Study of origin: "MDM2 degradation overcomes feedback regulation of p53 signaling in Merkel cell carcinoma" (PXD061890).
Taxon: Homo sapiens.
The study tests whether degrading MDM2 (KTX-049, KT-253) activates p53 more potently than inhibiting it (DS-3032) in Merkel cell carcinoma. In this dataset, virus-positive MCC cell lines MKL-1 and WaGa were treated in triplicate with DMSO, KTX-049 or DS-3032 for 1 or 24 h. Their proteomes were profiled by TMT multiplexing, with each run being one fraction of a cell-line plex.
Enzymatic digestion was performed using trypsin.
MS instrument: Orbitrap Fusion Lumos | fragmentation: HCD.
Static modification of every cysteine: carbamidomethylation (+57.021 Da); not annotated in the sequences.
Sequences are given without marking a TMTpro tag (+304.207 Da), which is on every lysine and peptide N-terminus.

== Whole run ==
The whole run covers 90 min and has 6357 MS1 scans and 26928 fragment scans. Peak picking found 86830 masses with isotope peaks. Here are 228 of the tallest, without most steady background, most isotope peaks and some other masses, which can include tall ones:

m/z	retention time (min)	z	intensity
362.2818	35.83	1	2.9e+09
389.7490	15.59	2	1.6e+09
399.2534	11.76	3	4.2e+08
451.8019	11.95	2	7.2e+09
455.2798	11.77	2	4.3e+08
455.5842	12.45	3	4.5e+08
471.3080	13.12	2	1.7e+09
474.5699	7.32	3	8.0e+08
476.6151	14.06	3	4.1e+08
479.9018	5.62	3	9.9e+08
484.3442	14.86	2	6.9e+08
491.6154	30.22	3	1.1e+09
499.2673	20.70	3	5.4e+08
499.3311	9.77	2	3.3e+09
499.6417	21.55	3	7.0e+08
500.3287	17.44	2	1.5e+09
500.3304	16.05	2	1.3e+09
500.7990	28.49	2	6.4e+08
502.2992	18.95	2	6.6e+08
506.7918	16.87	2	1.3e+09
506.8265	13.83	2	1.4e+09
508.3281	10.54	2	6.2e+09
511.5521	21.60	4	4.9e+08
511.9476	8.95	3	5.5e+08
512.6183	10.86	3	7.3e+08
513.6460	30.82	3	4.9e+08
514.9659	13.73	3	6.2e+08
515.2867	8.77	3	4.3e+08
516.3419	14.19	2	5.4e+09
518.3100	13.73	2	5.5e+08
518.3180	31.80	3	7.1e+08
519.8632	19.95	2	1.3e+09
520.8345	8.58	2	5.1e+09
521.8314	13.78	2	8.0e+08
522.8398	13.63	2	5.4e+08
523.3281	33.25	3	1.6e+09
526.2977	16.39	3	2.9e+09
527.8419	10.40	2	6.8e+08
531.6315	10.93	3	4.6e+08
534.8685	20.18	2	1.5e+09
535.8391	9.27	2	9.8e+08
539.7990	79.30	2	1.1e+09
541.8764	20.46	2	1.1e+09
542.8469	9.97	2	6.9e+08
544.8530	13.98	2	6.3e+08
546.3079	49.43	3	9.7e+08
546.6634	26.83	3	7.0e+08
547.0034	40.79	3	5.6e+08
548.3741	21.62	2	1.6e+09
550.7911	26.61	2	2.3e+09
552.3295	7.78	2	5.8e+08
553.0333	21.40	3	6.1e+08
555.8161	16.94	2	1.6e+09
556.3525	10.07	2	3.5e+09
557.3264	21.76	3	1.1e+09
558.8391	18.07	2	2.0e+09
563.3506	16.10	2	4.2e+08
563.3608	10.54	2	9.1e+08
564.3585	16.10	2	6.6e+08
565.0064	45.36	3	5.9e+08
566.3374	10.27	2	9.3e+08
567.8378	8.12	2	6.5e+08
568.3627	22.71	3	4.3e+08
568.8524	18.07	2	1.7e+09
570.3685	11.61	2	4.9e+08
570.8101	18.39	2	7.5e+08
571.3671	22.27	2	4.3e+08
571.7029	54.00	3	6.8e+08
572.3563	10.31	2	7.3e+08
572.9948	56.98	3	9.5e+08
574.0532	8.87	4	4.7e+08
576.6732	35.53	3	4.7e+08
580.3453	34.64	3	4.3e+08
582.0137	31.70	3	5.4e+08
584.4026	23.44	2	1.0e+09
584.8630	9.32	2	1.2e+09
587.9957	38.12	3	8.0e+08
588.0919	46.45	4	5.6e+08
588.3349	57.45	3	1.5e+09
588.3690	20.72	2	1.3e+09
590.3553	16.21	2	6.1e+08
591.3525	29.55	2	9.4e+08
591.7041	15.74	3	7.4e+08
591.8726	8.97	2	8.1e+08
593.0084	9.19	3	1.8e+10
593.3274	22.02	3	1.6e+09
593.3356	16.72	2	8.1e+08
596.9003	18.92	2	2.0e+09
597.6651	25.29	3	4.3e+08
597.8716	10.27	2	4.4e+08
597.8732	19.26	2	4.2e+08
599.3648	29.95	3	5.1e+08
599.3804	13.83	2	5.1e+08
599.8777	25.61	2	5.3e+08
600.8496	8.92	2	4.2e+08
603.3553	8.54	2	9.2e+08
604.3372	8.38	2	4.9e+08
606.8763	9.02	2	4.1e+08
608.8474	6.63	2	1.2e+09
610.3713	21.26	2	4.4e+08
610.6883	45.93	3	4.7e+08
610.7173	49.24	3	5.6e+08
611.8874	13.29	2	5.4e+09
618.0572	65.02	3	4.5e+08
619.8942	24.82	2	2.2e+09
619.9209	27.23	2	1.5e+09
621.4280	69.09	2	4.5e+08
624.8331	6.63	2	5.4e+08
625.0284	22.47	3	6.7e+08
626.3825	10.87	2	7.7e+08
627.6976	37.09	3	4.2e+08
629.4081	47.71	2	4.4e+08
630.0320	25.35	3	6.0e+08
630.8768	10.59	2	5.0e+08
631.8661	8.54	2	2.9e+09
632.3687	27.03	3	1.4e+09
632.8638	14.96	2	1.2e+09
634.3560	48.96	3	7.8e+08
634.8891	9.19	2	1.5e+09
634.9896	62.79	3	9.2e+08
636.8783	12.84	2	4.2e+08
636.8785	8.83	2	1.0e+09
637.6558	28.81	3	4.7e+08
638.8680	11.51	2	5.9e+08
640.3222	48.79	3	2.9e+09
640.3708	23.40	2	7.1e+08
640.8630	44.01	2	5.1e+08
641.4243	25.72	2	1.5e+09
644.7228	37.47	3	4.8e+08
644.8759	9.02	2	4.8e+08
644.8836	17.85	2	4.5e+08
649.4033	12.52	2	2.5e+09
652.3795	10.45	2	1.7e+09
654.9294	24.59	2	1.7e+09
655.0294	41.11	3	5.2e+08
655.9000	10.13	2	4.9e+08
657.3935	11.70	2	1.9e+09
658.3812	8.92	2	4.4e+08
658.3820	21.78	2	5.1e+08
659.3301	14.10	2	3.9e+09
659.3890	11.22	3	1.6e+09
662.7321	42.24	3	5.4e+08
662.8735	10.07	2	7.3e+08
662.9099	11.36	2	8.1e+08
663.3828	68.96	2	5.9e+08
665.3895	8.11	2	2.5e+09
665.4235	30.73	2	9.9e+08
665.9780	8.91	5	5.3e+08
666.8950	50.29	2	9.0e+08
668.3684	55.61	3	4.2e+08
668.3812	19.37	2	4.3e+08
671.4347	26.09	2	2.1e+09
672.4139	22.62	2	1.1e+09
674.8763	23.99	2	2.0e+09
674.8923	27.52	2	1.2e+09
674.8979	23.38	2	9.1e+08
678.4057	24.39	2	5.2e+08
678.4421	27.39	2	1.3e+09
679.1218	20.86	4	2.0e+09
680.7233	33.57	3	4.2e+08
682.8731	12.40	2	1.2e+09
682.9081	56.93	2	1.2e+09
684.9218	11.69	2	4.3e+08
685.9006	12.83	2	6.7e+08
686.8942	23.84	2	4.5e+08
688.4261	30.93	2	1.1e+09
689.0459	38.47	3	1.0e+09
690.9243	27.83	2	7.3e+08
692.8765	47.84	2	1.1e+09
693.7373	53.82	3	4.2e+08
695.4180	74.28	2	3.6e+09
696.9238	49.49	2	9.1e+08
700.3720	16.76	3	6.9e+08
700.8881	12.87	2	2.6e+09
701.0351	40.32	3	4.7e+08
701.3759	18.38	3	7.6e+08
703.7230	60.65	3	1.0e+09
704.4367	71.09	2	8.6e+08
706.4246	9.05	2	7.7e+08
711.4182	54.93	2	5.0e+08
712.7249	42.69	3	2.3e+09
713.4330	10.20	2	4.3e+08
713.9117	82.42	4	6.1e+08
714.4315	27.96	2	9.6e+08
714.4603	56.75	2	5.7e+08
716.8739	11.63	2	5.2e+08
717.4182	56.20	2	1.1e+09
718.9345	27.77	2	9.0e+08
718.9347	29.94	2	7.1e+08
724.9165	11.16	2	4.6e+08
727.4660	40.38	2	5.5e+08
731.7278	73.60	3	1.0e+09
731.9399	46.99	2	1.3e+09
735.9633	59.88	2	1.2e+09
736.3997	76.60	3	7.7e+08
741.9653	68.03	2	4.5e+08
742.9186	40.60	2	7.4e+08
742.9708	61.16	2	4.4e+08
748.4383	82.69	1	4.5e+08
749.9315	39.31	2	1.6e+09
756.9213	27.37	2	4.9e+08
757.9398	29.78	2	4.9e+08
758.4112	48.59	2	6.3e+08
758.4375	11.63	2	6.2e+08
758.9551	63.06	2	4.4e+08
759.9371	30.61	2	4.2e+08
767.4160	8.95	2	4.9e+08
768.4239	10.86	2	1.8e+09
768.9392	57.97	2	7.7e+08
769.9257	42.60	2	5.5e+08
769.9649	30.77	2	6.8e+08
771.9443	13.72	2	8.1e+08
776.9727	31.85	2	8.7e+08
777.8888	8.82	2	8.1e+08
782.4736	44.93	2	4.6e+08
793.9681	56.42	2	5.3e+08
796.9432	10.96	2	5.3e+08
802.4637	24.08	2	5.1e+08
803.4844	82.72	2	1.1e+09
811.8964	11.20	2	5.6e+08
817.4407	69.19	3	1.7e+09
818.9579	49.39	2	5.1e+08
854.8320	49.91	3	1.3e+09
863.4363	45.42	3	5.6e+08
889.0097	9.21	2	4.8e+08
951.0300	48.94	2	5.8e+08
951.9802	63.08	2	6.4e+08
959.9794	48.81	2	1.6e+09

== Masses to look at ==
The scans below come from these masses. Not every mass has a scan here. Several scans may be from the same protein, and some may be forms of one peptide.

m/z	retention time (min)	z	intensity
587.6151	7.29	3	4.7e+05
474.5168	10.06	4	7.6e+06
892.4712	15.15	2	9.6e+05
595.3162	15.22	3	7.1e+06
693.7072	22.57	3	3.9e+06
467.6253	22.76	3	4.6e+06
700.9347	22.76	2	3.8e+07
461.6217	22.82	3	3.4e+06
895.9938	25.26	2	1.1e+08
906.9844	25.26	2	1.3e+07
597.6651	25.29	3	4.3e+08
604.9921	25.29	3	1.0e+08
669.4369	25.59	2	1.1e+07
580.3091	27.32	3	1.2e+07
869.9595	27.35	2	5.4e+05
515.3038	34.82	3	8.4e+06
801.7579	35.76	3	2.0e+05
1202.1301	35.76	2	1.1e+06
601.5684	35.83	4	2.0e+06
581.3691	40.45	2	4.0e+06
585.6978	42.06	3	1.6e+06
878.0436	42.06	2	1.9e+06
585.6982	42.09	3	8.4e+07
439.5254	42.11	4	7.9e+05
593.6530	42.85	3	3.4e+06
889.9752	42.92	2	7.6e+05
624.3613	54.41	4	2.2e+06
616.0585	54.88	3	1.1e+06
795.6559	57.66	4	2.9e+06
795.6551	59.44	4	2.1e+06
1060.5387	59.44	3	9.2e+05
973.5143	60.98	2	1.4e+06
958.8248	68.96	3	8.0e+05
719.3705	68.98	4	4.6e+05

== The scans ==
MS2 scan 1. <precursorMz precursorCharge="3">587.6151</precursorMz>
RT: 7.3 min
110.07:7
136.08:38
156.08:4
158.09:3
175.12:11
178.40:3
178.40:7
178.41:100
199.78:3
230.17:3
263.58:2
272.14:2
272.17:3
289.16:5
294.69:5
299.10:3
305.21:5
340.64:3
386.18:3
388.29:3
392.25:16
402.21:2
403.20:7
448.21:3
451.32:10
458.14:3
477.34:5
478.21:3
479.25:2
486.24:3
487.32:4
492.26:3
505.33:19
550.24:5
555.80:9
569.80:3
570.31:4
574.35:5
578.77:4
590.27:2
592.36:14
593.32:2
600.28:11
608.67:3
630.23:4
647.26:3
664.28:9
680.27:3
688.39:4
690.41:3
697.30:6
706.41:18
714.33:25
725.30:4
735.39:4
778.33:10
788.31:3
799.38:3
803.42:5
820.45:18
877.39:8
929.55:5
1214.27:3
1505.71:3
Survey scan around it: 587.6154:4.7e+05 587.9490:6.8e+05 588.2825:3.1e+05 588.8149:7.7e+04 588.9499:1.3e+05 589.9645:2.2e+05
Sequences that fit:
#1 SLSNNYNNM[+15.9949]NNR - 99%
From: Ubiquitin carboxyl-terminal hydrolase 15 (USP15, Q9Y4E8)
Labelled peaks:
mz,ion
136.08,immonium Y
158.09,y1-NH3
175.12,y1
272.14,y2-NH3
289.16,y2
305.21,intact tag
386.18,y3-NH3
392.25,b1
403.20,y3
477.34,a2
486.24,y4-CH4SO
487.32,b2-H2O
505.33,b2
550.24,y4
574.35,b3-H2O
592.36,b3
600.28,y5-CH4SO
647.26,y5-NH3
664.28,y5
688.39,b4-H2O
706.41,b4
714.33,y6-CH4SO
778.33,y6
803.42,b5-NH3
820.45,b5
877.39,y7-CH4SO

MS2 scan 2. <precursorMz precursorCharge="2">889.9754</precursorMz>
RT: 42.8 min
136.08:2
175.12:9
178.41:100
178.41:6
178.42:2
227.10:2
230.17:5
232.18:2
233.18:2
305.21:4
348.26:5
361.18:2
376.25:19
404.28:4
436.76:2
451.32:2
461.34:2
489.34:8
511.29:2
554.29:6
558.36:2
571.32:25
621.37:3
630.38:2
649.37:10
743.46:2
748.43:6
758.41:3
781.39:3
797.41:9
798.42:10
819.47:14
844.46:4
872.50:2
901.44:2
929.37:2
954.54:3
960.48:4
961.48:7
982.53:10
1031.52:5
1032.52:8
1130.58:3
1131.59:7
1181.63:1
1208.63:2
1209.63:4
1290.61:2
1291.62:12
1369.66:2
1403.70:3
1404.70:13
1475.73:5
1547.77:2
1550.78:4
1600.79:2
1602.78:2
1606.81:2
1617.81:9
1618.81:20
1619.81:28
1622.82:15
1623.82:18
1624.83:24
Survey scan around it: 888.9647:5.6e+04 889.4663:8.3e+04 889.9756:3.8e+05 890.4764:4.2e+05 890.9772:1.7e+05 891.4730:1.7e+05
Sequences that fit:
#1 ALCVAYPEPLGER - 99%
From: Cullin-2 (CUL2, Q13617)
Labelled peaks:
mz,ion
136.08,immonium Y
175.12,y1
305.21,intact tag
348.26,a1
361.18,y3
376.25,b1
461.34,a2
489.34,b2
554.29,y5-NH3
571.32,y5
621.37,a3
649.37,b3
748.43,b4
797.41,y7
819.47,b5
954.54,a6
960.48,y8
982.53,b6
1031.52,y9
1130.58,y10
1208.63,b8
1290.61,y11
1403.70,y12

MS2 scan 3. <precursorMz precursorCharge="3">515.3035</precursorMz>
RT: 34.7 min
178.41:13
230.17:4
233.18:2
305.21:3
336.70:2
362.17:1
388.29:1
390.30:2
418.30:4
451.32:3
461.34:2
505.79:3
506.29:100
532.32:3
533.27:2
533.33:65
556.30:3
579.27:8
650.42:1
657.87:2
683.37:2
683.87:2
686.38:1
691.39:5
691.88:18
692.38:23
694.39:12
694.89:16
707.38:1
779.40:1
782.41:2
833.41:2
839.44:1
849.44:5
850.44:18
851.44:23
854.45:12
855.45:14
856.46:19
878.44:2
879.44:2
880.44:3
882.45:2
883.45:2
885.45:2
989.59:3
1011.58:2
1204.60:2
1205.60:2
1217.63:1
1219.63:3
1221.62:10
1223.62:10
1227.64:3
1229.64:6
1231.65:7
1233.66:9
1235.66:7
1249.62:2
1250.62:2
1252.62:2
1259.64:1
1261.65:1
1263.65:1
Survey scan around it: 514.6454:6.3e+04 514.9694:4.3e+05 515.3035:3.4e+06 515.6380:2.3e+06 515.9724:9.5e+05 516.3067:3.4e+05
Sequences that fit:
#1 LDPLEQAK with a sodium ion in place of a proton (+21.982 Da) (unlocalised) - 80%
From: Nuclear nucleic acid-binding protein C1D (C1D, Q13901), if the peptide is right
Labelled peaks:
mz,ion
305.21,intact tag
362.17,int PLE[+21.9819]
390.30,a1
418.30,b1
451.32,y1
506.29,y6^2+
533.33,b2
650.42,y3
1011.58,y6

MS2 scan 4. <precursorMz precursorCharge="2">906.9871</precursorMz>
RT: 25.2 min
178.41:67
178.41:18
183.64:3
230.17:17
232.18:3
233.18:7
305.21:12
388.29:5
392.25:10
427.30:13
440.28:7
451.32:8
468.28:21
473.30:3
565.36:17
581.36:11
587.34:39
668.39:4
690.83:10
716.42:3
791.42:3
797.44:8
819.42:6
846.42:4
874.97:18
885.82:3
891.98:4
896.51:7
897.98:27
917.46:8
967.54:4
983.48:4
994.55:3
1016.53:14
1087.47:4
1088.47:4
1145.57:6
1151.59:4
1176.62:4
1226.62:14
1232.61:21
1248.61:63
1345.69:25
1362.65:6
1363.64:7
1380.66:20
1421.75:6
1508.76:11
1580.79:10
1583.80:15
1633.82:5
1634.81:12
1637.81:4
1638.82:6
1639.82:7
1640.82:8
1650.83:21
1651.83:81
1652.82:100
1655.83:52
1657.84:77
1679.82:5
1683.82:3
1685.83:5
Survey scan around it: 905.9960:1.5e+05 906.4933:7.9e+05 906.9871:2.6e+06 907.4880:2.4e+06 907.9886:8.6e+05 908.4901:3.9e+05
Sequences that fit:
#1 YLSEVASGDNK, carrying a sodium ion in place of a proton (+21.982 Da) at an undetermined site - 90%
From: 14-3-3 protein beta/alpha (YWHAB, P31946)
Labelled peaks:
mz,ion
305.21,intact tag
440.28,a1
451.32,y1
468.28,b1
565.36,y2
581.36,b2
668.39,b3
797.44,b4
846.42,y5
896.51,b5
897.98,prec-H2O^2+
917.46,y6
967.54,b6
1016.53,y7
1145.57,y8
1232.61,y9
1248.61,b9
1345.69,y10
1362.65,b10

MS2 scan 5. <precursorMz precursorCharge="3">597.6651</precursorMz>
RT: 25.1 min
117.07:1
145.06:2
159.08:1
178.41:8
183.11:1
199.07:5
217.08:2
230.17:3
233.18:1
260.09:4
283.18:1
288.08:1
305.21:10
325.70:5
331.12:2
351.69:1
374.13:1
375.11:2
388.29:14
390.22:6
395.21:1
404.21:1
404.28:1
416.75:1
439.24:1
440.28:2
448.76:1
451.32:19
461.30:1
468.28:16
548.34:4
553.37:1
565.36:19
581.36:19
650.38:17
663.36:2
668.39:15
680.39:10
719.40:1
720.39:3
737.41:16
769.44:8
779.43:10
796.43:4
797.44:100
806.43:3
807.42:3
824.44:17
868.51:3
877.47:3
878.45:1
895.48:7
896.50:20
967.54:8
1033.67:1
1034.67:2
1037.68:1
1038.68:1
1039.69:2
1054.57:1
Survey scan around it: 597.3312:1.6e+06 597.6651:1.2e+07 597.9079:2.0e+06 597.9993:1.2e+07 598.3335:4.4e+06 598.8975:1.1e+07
Compared with scan 4, the neutral mass is about 21.99 Da lighter. Shared peaks include scan 4's b1, b2, b3, b4, b5, b6, y1 and y2. Shifted by that mass: that scan's y5 to 824.44, y6 to 895.48.
Sequences that fit:
#1 YLSEVASGDNK - 99%
From: 14-3-3 protein beta/alpha (YWHAB, P31946)
Labelled peaks:
mz,ion
117.07,int SG-CO
145.06,int SG
159.08,int AS
199.07,int SE-H2O
217.08,int SE
260.09,int SGD
283.18,y2^2+
305.21,intact tag
331.12,int ASGD
374.13,int SGDN
404.21,y5-NH3^2+
439.24,y6-H2O^2+
440.28,a1
451.32,y1
468.28,b1
548.34,y2-NH3
553.37,a2
565.36,y2
581.36,b2
650.38,b3-H2O
663.36,y3-NH3
668.39,b3
680.39,y3
719.40,y4-H2O
720.39,y4-NH3
737.41,y4
769.44,a4
779.43,b4-H2O
797.44,b4
806.43,y5-H2O
807.42,y5-NH3
824.44,y5
868.51,a5
877.47,y6-H2O
878.45,y6-NH3
895.48,y6
896.50,b5
967.54,b6
1054.57,b7

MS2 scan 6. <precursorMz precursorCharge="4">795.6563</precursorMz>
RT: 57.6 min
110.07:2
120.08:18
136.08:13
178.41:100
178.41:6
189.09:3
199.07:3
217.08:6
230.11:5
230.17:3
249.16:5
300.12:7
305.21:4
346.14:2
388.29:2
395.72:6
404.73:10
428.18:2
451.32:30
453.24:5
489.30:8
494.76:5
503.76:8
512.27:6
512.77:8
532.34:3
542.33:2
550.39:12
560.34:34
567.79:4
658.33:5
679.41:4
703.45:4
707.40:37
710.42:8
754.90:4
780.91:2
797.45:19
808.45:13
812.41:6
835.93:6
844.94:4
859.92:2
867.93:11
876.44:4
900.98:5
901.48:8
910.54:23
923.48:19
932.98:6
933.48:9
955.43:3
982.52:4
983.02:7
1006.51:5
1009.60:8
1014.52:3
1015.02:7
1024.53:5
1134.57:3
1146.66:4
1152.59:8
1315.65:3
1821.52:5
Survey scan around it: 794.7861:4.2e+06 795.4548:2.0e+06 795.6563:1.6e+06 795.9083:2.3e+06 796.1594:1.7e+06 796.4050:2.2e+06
Sequences that fit:
#1 PSAFTDTQYLQDTM[+15.9949]NHVLSCVK - 99%
From: Serine/threonine-protein kinase mTOR (MTOR, P42345)
Labelled peaks:
mz,ion
110.07,immonium H
120.08,immonium F
136.08,immonium Y
189.09,int TD-CO
199.07,int TD-H2O
217.08,int TD
230.11,int TQ
305.21,intact tag
451.32,y1
489.30,b2
532.34,a3
542.33,b3-H2O
550.39,y2
560.34,b3
679.41,a4
707.40,b4
710.42,y3
754.90,y10^2+
797.45,y4
808.45,b5
812.41,y11^2+
867.93,y12-NH3^2+
876.44,y12^2+
900.98,y13-CH4SO^2+
901.48,y13-CH4SO^2+ 13C
910.54,y5
923.48,b6
932.98,y13^2+
933.48,y13^2+ 13C
982.52,y14-CH4SO^2+
983.02,y14-CH4SO^2+ 13C
1006.51,b7-H2O
1009.60,y6
1014.52,y14^2+
1015.02,y14^2+ 13C
1024.53,b7
1134.57,b8-H2O
1146.66,y7
1152.59,b8
1315.65,b9

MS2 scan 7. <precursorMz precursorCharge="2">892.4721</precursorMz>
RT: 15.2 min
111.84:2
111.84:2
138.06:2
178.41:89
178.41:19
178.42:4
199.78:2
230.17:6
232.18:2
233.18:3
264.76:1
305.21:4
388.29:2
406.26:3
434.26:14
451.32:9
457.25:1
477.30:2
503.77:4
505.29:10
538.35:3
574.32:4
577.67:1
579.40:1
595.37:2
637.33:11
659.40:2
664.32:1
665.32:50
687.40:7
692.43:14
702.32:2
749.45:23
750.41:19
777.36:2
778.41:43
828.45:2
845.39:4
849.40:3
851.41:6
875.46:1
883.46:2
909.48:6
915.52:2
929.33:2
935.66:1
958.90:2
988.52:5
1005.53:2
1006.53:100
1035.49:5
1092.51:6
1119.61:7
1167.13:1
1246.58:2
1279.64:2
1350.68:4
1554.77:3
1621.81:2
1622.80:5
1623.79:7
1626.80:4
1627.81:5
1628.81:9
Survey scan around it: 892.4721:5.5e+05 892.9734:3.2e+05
Sequences that fit:
#1 EACIPCGPGSK - 99%
From: Endosome/lysosome-associated apoptosis and autophagy regulator family member 2 (ELAPOR2, A8MWY0)
Labelled peaks:
mz,ion
305.21,intact tag
406.26,a1
434.26,b1
451.32,y1
477.30,a2
503.77,y7^2+
505.29,b2
538.35,y2
595.37,y3
637.33,a3
665.32,b3
692.43,y4
749.45,y5
750.41,a4
778.41,b4
875.46,b5
883.46,prec-H2O^2+
909.48,y6
988.52,y7-H2O
1006.53,y7
1035.49,b6
1092.51,b7
1119.61,y8
1246.58,b9
1279.64,y9
1350.68,y10

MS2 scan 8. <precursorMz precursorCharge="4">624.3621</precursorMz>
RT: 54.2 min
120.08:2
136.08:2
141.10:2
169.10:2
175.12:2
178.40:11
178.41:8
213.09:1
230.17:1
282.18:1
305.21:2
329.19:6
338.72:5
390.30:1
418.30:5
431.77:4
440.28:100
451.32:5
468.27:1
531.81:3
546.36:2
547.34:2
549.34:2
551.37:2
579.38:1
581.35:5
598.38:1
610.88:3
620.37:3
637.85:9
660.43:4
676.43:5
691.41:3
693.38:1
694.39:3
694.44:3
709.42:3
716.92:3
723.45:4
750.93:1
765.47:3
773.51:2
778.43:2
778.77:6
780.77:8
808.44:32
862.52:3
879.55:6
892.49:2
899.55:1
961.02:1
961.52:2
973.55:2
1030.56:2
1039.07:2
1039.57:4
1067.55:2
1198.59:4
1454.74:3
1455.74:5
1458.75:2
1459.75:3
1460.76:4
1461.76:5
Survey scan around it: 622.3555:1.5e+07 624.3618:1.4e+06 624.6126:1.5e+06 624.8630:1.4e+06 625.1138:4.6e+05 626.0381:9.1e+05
Sequences that fit:
#1 IMAATNRPDIIDPAILRPGR - 99%
From: Nuclear valosin-containing protein-like (NVL, O15381)
Labelled peaks:
mz,ion
141.10,int PA-CO
169.10,int PA
175.12,y1
213.09,int PD
282.18,int PAI
305.21,intact tag
329.19,y3
390.30,a1
418.30,b1
431.77,y8-NH3^2+
440.28,y8^2+
468.27,y4-NH3
531.81,b7^2+
549.34,b2
551.37,int PAILR
581.35,y5-NH3
598.38,y5
610.88,y11^2+
620.37,b3
637.85,b9^2+
691.41,b4
694.39,b10^2+
694.44,y6-NH3
716.92,y13^2+
750.93,b11^2+
765.47,y7-NH3
808.44,b12^2+
862.52,y8-NH3
879.55,y8
892.49,b14^2+
973.55,y18^2+
1030.56,y19-NH3^2+
1039.07,y19^2+
1039.57,y19^2+ 13C

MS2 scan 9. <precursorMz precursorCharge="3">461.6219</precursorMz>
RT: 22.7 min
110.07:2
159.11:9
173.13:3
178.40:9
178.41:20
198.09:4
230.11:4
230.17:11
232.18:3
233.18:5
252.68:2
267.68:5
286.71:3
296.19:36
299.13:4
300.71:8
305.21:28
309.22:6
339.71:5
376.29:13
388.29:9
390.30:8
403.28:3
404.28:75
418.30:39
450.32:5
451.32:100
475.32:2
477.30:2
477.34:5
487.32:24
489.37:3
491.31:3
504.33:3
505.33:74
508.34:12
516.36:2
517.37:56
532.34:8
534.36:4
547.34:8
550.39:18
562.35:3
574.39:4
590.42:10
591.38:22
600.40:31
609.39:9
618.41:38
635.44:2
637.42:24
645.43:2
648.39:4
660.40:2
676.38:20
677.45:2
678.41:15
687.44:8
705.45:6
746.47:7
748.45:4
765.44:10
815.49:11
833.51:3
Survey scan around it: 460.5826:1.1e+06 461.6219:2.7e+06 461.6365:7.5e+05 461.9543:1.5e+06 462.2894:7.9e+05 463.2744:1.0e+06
Sequences that fit:
#1 LSLSSGT[-18.0106]K - 70%
#2 LSLSS[-18.0106]GTK - 20%
From: Serine/threonine-protein phosphatase 4 regulatory subunit 3A (PPP4R3A, Q6IN85)
Labelled peaks, taking the likeliest candidate:
mz,ion
267.68,y2^2+
296.19,y3^2+
305.21,intact tag
339.71,y4^2+
390.30,a1
418.30,b1
451.32,y1
477.34,a2
487.32,b2-H2O
505.33,b2
534.36,y2
590.42,a3
591.38,y3
600.40,b3-H2O
618.41,b3
660.40,y4-H2O
677.45,a4
678.41,y4
687.44,b4-H2O
705.45,b4
765.44,y5

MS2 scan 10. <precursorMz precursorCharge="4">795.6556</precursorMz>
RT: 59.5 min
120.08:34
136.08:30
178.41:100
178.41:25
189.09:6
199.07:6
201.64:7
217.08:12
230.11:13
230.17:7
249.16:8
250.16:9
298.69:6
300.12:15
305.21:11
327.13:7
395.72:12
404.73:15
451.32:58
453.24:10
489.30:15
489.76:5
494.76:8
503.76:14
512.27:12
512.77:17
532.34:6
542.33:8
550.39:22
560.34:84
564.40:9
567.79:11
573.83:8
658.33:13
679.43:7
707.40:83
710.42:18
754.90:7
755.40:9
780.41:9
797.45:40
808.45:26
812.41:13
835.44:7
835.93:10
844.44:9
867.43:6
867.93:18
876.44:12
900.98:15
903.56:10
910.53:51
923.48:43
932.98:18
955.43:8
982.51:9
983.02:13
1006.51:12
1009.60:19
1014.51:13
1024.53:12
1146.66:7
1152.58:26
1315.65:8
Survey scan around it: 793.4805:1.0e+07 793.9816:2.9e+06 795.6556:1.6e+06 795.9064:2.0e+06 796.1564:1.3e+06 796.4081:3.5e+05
The same precursor as scan 6, but 2 min later. Shared peaks include that scan's y5, y6, y7, y10^2+, y11^2+, y12^2+, y13^2+ and y14^2+.
Sequences that fit:
#1 PSAFTDTQYLQDTM[+15.9949]NHVLSCVK - 99%
From: Serine/threonine-protein kinase mTOR (MTOR, P42345)
Labelled peaks:
mz,ion
120.08,immonium F
136.08,immonium Y
189.09,int TD-CO
199.07,int TD-H2O
217.08,int TD
230.11,int TQ
305.21,intact tag
451.32,y1
489.30,b2
532.34,a3
542.33,b3-H2O
550.39,y2
560.34,b3
573.83,y7^2+
707.40,b4
710.42,y3
754.90,y10^2+
755.40,y10^2+ 13C
780.41,y11-CH4SO^2+
797.45,y4
808.45,b5
812.41,y11^2+
844.44,y12-CH4SO^2+
867.43,y12-H2O^2+
867.93,y12-NH3^2+
876.44,y12^2+
900.98,y13-CH4SO^2+
910.53,y5
923.48,b6
932.98,y13^2+
982.51,y14-CH4SO^2+
983.02,y14-CH4SO^2+ 13C
1006.51,b7-H2O
1009.60,y6
1014.51,y14^2+
1024.53,b7
1146.66,y7
1152.58,b8
1315.65,b9

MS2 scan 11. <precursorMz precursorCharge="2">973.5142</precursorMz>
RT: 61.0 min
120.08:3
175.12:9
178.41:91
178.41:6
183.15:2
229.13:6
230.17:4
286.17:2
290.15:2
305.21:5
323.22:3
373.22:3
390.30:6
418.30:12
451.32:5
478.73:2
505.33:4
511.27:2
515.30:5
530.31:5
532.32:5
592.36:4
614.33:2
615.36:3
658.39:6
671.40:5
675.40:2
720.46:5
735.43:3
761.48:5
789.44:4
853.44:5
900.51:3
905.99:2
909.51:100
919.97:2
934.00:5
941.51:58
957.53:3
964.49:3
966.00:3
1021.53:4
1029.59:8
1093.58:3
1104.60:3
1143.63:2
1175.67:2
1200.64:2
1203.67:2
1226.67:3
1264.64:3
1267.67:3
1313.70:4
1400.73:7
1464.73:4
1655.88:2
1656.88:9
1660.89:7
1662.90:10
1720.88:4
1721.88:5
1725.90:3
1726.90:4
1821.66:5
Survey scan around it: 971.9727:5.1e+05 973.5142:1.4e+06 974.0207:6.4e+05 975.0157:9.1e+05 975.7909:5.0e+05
Sequences that fit:
#1 LSSM[+15.9949]NPAFVM[+15.9949]PFLR - 90%
From: Serine/threonine-protein kinase mTOR (MTOR, P42345)
Labelled peaks:
mz,ion
120.08,immonium F
175.12,y1
305.21,intact tag
390.30,a1
418.30,b1
505.33,b2
515.30,y4-NH3
532.32,y4
592.36,b3
615.36,y5-CH4SO
675.40,b4-CH4SO
789.44,b5-CH4SO
853.44,b5
941.51,prec-CH4SO^2+
957.53,b7-CH4SO
1021.53,b7
1029.59,y9-CH4SO
1093.58,y9
1104.60,b8-CH4SO
1143.63,y10-CH4SO
1203.67,b9-CH4SO
1267.67,b9
1464.73,y13-CH4SO

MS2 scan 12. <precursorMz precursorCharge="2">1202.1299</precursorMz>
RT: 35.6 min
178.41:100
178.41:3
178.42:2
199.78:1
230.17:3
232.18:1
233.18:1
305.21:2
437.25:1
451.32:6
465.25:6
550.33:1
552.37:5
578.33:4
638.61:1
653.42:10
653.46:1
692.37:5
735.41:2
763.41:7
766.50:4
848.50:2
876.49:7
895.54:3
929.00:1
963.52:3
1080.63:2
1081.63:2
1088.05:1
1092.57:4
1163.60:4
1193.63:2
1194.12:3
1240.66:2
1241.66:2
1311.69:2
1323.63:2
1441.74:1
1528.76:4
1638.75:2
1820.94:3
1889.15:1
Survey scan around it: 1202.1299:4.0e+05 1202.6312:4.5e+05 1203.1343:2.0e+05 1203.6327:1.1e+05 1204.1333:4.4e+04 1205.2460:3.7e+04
Sequences that fit:
#1 CINALSEACGQEITTK - 99%
From: Serine/threonine-protein phosphatase 2A 65 kDa regulatory subunit A beta isoform (PPP2R1B, P30154)
Labelled peaks:
mz,ion
305.21,intact tag
437.25,a1
451.32,y1
465.25,b1
550.33,a2
552.37,y2
578.33,b2
653.42,y3
692.37,b3
735.41,a4
763.41,b4
766.50,y4
848.50,a5
876.49,b5
895.54,y5
963.52,b6
1080.63,y7
1081.63,y7 13C
1092.57,b7
1163.60,b8
1193.63,prec-NH3^2+
1194.12,prec-NH3^2+ 13C
1240.66,y8
1241.66,y8 13C
1311.69,y9
1323.63,b9

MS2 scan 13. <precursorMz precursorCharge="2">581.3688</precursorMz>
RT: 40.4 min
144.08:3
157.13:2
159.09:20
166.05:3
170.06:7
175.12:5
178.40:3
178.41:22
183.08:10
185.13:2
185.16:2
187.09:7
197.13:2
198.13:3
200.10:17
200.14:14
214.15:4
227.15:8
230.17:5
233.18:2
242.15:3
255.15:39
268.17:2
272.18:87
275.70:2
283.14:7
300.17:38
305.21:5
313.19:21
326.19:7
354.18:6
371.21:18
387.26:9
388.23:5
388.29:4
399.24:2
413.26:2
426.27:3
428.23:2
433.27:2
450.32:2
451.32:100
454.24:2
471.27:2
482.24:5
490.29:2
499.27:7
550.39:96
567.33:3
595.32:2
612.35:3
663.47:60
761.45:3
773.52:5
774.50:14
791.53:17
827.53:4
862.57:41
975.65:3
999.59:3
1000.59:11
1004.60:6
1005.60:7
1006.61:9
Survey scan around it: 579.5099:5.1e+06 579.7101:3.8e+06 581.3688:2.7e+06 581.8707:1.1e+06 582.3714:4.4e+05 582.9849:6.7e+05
Sequences that fit:
#1 NAIASILR - 90%
From: Ral guanine nucleotide dissociation stimulator-like 1 (RGL1, Q9NZL6)
Labelled peaks:
mz,ion
175.12,y1
305.21,intact tag
490.29,b2
761.45,b5

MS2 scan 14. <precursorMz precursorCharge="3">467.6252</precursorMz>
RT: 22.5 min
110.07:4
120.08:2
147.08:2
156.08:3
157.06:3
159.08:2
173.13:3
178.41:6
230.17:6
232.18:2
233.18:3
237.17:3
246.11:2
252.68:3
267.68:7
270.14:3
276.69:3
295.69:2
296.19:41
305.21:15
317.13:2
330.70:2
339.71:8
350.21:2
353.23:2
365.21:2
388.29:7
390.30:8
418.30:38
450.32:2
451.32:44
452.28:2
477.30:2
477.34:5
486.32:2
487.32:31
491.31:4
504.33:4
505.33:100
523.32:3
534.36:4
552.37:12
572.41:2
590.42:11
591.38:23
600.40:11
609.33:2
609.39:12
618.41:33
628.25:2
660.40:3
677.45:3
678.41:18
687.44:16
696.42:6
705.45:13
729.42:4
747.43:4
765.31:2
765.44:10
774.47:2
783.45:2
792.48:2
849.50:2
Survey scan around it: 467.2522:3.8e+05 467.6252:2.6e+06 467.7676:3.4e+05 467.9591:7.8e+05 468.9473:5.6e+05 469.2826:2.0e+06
Sequences that fit:
#1 LSLSSGTK - 99%
From: Serine/threonine-protein phosphatase 4 regulatory subunit 3A (PPP4R3A, Q6IN85)
Labelled peaks:
mz,ion
159.08,int GT
246.11,int SGT
267.68,y2-H2O^2+
276.69,y2^2+
296.19,y3-H2O^2+
305.21,intact tag
339.71,y4-H2O^2+
390.30,a1
418.30,b1
451.32,y1
477.34,a2
487.32,b2-H2O
505.33,b2
534.36,y2-H2O
552.37,y2
590.42,a3
591.38,y3-H2O
600.40,b3-H2O
609.39,y3
618.41,b3
677.45,a4
678.41,y4-H2O
687.44,b4-H2O
696.42,y4
705.45,b4
765.44,y5-H2O
774.47,b5-H2O
783.45,y5
792.48,b5
849.50,b6

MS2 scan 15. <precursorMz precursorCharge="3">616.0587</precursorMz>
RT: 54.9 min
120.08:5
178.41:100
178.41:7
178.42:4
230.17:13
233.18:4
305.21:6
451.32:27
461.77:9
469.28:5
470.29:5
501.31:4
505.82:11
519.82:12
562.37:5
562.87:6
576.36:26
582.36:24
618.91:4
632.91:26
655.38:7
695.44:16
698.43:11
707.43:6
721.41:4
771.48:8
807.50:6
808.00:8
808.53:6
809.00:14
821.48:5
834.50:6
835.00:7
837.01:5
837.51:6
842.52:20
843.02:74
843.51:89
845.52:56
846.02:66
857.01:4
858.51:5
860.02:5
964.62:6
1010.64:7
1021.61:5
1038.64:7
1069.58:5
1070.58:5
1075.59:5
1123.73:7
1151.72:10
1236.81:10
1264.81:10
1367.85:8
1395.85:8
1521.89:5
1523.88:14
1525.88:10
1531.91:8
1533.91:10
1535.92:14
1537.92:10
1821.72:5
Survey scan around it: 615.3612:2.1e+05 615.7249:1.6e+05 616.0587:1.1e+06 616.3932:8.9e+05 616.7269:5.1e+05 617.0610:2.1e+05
Sequences that fit:
#1 GRPGPIGVLLMK - 99%
From: Tight junction protein 2 (TJP2, Q9UDY2)
Labelled peaks:
mz,ion
305.21,intact tag
451.32,y1
461.77,b7-NH3^2+
470.29,b7^2+
501.31,b2-NH3
519.82,b8^2+
576.36,b9^2+
582.36,y2
632.91,b10^2+
655.38,b4-NH3
695.44,y3
698.43,b11^2+
808.53,y4
964.62,y6
1010.64,a8
1021.61,b8-NH3
1038.64,b8
1123.73,a9
1151.72,b9
1236.81,a10
1264.81,b10
1367.85,a11
1395.85,b11

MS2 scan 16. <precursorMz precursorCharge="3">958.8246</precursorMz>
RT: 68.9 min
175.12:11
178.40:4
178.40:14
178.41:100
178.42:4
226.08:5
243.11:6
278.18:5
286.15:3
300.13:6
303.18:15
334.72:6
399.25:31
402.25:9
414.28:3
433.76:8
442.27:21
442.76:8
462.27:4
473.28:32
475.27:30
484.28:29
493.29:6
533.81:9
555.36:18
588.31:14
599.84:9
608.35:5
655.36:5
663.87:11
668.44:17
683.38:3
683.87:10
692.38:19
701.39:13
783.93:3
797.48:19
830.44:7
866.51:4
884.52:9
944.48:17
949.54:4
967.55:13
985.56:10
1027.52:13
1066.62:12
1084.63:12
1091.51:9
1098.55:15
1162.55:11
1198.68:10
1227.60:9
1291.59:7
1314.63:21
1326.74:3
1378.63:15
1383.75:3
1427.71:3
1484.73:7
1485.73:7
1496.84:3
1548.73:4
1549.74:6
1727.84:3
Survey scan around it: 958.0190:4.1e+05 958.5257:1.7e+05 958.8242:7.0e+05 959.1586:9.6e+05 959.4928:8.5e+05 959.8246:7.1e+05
Sequences that fit:
#1 HLLESTVNQGLSEAM[+15.9949]NELDAVQR - 99%
From: Kinetochore protein NDC80 homolog (NDC80, O14777)
Labelled peaks:
mz,ion
175.12,y1
243.11,int NQ
278.18,b2^2+
286.15,y2-NH3
300.13,int NQG
303.18,y2
334.72,b3^2+
399.25,b4^2+
402.25,y3
414.28,a1
433.76,b5-H2O^2+
442.27,b1
442.76,b5^2+
473.28,y4
484.28,b6-H2O^2+
493.29,b6^2+
533.81,b7-H2O^2+
555.36,b2
588.31,y5
599.84,b8^2+
655.36,b9-NH3^2+
663.87,b9^2+
668.44,b3
683.87,b10-NH3^2+
692.38,b10^2+
701.39,y6
783.93,b12-NH3^2+
797.48,b4
830.44,y7
866.51,b5-H2O
884.52,b5
944.48,y8
967.55,b6-H2O
985.56,b6
1027.52,y9-CH4SO
1066.62,b7-H2O
1084.63,b7
1091.51,y9
1098.55,y10-CH4SO
1162.55,y10
1198.68,b8
1227.60,y11-CH4SO
1291.59,y11
1314.63,y12-CH4SO
1326.74,b9
1378.63,y12
1383.75,b10
1427.71,y13-CH4SO
1484.73,y14-CH4SO
1485.73,y14-CH4SO 13C
1496.84,b11
1548.73,y14
1549.74,y14 13C

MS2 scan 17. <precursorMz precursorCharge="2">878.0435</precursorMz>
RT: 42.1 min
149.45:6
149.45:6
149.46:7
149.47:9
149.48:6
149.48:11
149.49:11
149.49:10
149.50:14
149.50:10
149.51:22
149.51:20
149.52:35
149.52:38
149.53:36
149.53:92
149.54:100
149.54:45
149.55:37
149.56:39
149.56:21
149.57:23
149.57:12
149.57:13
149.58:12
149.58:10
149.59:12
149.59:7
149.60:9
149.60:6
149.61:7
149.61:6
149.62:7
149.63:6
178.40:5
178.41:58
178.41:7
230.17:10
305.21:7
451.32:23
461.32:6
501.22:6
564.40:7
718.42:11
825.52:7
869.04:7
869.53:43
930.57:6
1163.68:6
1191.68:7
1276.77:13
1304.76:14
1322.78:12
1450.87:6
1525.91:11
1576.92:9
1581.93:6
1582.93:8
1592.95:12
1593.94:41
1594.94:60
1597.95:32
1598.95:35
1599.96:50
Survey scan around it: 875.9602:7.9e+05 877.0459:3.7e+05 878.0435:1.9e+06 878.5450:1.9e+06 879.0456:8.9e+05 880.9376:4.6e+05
Sequences that fit:
#1 RQELVNFLK - 90%
From: Serine/threonine-protein phosphatase 4 regulatory subunit 3A (PPP4R3A, Q6IN85)
Labelled peaks:
mz,ion
305.21,intact tag
451.32,y1
461.32,b1
564.40,y2
718.42,b3
825.52,y4
869.04,prec-H2O^2+
869.53,prec-NH3^2+
930.57,b5
1163.68,a7
1191.68,b7
1276.77,a8
1304.76,b8

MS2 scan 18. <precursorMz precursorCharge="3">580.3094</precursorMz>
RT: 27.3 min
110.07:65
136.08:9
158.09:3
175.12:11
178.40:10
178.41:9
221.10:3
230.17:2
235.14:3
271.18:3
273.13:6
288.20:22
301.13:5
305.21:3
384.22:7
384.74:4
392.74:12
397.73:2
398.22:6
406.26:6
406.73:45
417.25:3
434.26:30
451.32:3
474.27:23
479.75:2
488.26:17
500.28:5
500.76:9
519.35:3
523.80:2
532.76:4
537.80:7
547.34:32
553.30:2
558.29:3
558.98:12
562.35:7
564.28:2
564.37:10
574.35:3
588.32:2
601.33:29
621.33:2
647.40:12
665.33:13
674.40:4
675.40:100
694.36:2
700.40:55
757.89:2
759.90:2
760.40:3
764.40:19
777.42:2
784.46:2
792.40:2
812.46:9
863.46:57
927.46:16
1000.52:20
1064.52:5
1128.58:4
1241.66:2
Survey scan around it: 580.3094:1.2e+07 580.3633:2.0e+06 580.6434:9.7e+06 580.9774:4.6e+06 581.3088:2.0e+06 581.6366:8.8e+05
Sequences that fit:
#1 ELQHYVTM[+15.9949]ELR - 99%
From: Serine/threonine-protein kinase mTOR (MTOR, P42345)
Labelled peaks:
mz,ion
110.07,immonium H
136.08,immonium Y
158.09,y1-NH3
175.12,y1
271.18,y2-NH3
273.13,int HY-CO
288.20,y2
301.13,int HY
305.21,intact tag
397.73,b4-H2O^2+
398.22,b4-NH3^2+
406.26,a1
406.73,b4^2+
417.25,y3
434.26,b1
479.75,b5-NH3^2+
488.26,b5^2+
500.28,y4-CH4SO
500.76,y8-CH4SO^2+
519.35,a2
532.76,y8^2+
537.80,b6^2+
547.34,b2
558.98,prec-CH4SO^3+
564.28,y4
588.32,b7^2+
601.33,y5-CH4SO
647.40,a3
665.33,y5
675.40,b3
700.40,y6-CH4SO
764.40,y6
784.46,a4
812.46,b4
863.46,y7-CH4SO
927.46,y7
1000.52,y8-CH4SO
1064.52,y8
1128.58,y9-CH4SO
1241.66,y10-CH4SO

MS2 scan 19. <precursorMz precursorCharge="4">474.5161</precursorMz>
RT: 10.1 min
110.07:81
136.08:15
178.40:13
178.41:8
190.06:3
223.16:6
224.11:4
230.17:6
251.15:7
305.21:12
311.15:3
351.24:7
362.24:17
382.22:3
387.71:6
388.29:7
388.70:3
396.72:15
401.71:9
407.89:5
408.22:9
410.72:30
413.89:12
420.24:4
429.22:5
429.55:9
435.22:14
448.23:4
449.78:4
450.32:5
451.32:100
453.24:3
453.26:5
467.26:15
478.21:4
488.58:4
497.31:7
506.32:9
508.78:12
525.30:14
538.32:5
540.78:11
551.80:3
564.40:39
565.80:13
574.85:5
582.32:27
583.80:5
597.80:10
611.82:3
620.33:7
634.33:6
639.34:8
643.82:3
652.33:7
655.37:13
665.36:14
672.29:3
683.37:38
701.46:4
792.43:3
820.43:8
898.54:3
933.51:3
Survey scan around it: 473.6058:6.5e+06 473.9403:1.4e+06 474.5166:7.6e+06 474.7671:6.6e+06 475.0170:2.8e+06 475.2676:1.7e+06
Sequences that fit:
#1 GYGTHLM[+15.9949]NHLK - 99%
From: Histone acetyltransferase KAT2A (KAT2A, Q92830) (or a close relative)
Labelled peaks:
mz,ion
110.07,immonium H
136.08,immonium Y
223.16,int HL-CO
251.15,int HL
305.21,intact tag
351.24,y3^2+
362.24,b1
401.71,b5-H2O^2+
410.72,b5^2+
451.32,y1
467.26,b6^2+
497.31,a2
506.32,y6-CH4SO^2+
525.30,b2
538.32,y6^2+
540.78,b7^2+
564.40,y2
582.32,b3
597.80,b8^2+
655.37,a4
665.36,b4-H2O
683.37,b4
701.46,y3
792.43,a5
820.43,b5
898.54,y5-CH4SO
933.51,b6

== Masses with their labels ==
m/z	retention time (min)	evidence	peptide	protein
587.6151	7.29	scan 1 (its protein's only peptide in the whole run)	SLSNNYNNM[+15.9949]NNR	USP15 (rests on one peptide)
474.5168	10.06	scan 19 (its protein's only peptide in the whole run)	GYGTHLM[+15.9949]NHLK	KAT2A (or a close relative) (rests on one peptide)
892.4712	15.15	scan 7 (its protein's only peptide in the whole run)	EACIPCGPGSK	ELAPOR2 (rests on one peptide)
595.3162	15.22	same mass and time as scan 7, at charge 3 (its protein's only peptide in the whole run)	EACIPCGPGSK	ELAPOR2 (rests on one peptide)
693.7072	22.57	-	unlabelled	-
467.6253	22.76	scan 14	LSLSSGTK	PPP4R3A
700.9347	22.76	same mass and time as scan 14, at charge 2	LSLSSGTK	PPP4R3A
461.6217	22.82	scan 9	LSLSSGT[-18.0106]K (site uncertain)	PPP4R3A
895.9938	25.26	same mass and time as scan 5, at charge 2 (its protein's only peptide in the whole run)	YLSEVASGDNK	YWHAB (rests on one peptide)
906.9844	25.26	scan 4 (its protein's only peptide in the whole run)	YLSEVASGDNK plus a sodium ion in place of a proton (+21.982 Da), site not determined	YWHAB (rests on one peptide)
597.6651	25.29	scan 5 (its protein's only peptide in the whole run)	YLSEVASGDNK	YWHAB (rests on one peptide)
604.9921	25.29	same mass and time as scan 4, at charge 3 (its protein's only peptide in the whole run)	YLSEVASGDNK plus a sodium ion in place of a proton (+21.982 Da), site not determined	YWHAB (rests on one peptide)
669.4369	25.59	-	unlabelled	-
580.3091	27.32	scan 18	ELQHYVTM[+15.9949]ELR	MTOR
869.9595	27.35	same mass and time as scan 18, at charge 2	ELQHYVTM[+15.9949]ELR	MTOR
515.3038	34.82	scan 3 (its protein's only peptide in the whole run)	LDPLEQAK with a sodium ion in place of a proton (+21.982 Da); the site is not settled (uncertain)	C1D, if the peptide is right (rests on one peptide)
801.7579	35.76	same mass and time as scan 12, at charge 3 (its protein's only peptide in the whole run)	CINALSEACGQEITTK	PPP2R1B (rests on one peptide)
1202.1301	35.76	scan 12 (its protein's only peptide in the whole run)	CINALSEACGQEITTK	PPP2R1B (rests on one peptide)
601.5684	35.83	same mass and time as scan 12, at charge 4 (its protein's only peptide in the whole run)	CINALSEACGQEITTK	PPP2R1B (rests on one peptide)
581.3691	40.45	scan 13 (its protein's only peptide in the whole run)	NAIASILR	RGL1 (rests on one peptide)
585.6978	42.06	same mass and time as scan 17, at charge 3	RQELVNFLK	PPP4R3A
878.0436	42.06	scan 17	RQELVNFLK	PPP4R3A
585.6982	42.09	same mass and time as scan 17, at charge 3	RQELVNFLK	PPP4R3A
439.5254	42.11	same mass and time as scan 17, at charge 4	RQELVNFLK	PPP4R3A
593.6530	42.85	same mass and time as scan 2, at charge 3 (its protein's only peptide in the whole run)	ALCVAYPEPLGER	CUL2 (rests on one peptide)
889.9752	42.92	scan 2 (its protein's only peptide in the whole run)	ALCVAYPEPLGER	CUL2 (rests on one peptide)
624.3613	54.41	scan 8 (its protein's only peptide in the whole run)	IMAATNRPDIIDPAILRPGR	NVL (rests on one peptide)
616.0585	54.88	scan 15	GRPGPIGVLLMK	TJP2
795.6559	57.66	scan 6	PSAFTDTQYLQDTM[+15.9949]NHVLSCVK	MTOR
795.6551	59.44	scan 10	PSAFTDTQYLQDTM[+15.9949]NHVLSCVK	MTOR
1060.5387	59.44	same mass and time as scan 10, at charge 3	PSAFTDTQYLQDTM[+15.9949]NHVLSCVK	MTOR
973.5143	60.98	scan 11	LSSM[+15.9949]NPAFVM[+15.9949]PFLR	MTOR
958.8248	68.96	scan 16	HLLESTVNQGLSEAM[+15.9949]NELDAVQR	NDC80
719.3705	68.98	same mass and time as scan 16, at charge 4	HLLESTVNQGLSEAM[+15.9949]NELDAVQR	NDC80

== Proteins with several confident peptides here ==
- Scans 6, 10, 11 and 18: 3 peptides of Serine/threonine-protein kinase mTOR (MTOR, P42345). These scans cover residues 43-53, 404-425 and 718-731 of its 2549 residues.
- Scans 9, 14 and 17: 2 peptides of Serine/threonine-protein phosphatase 4 regulatory subunit 3A (PPP4R3A, Q6IN85). These scans cover residues 328-336 and 746-753 of its 833 residues.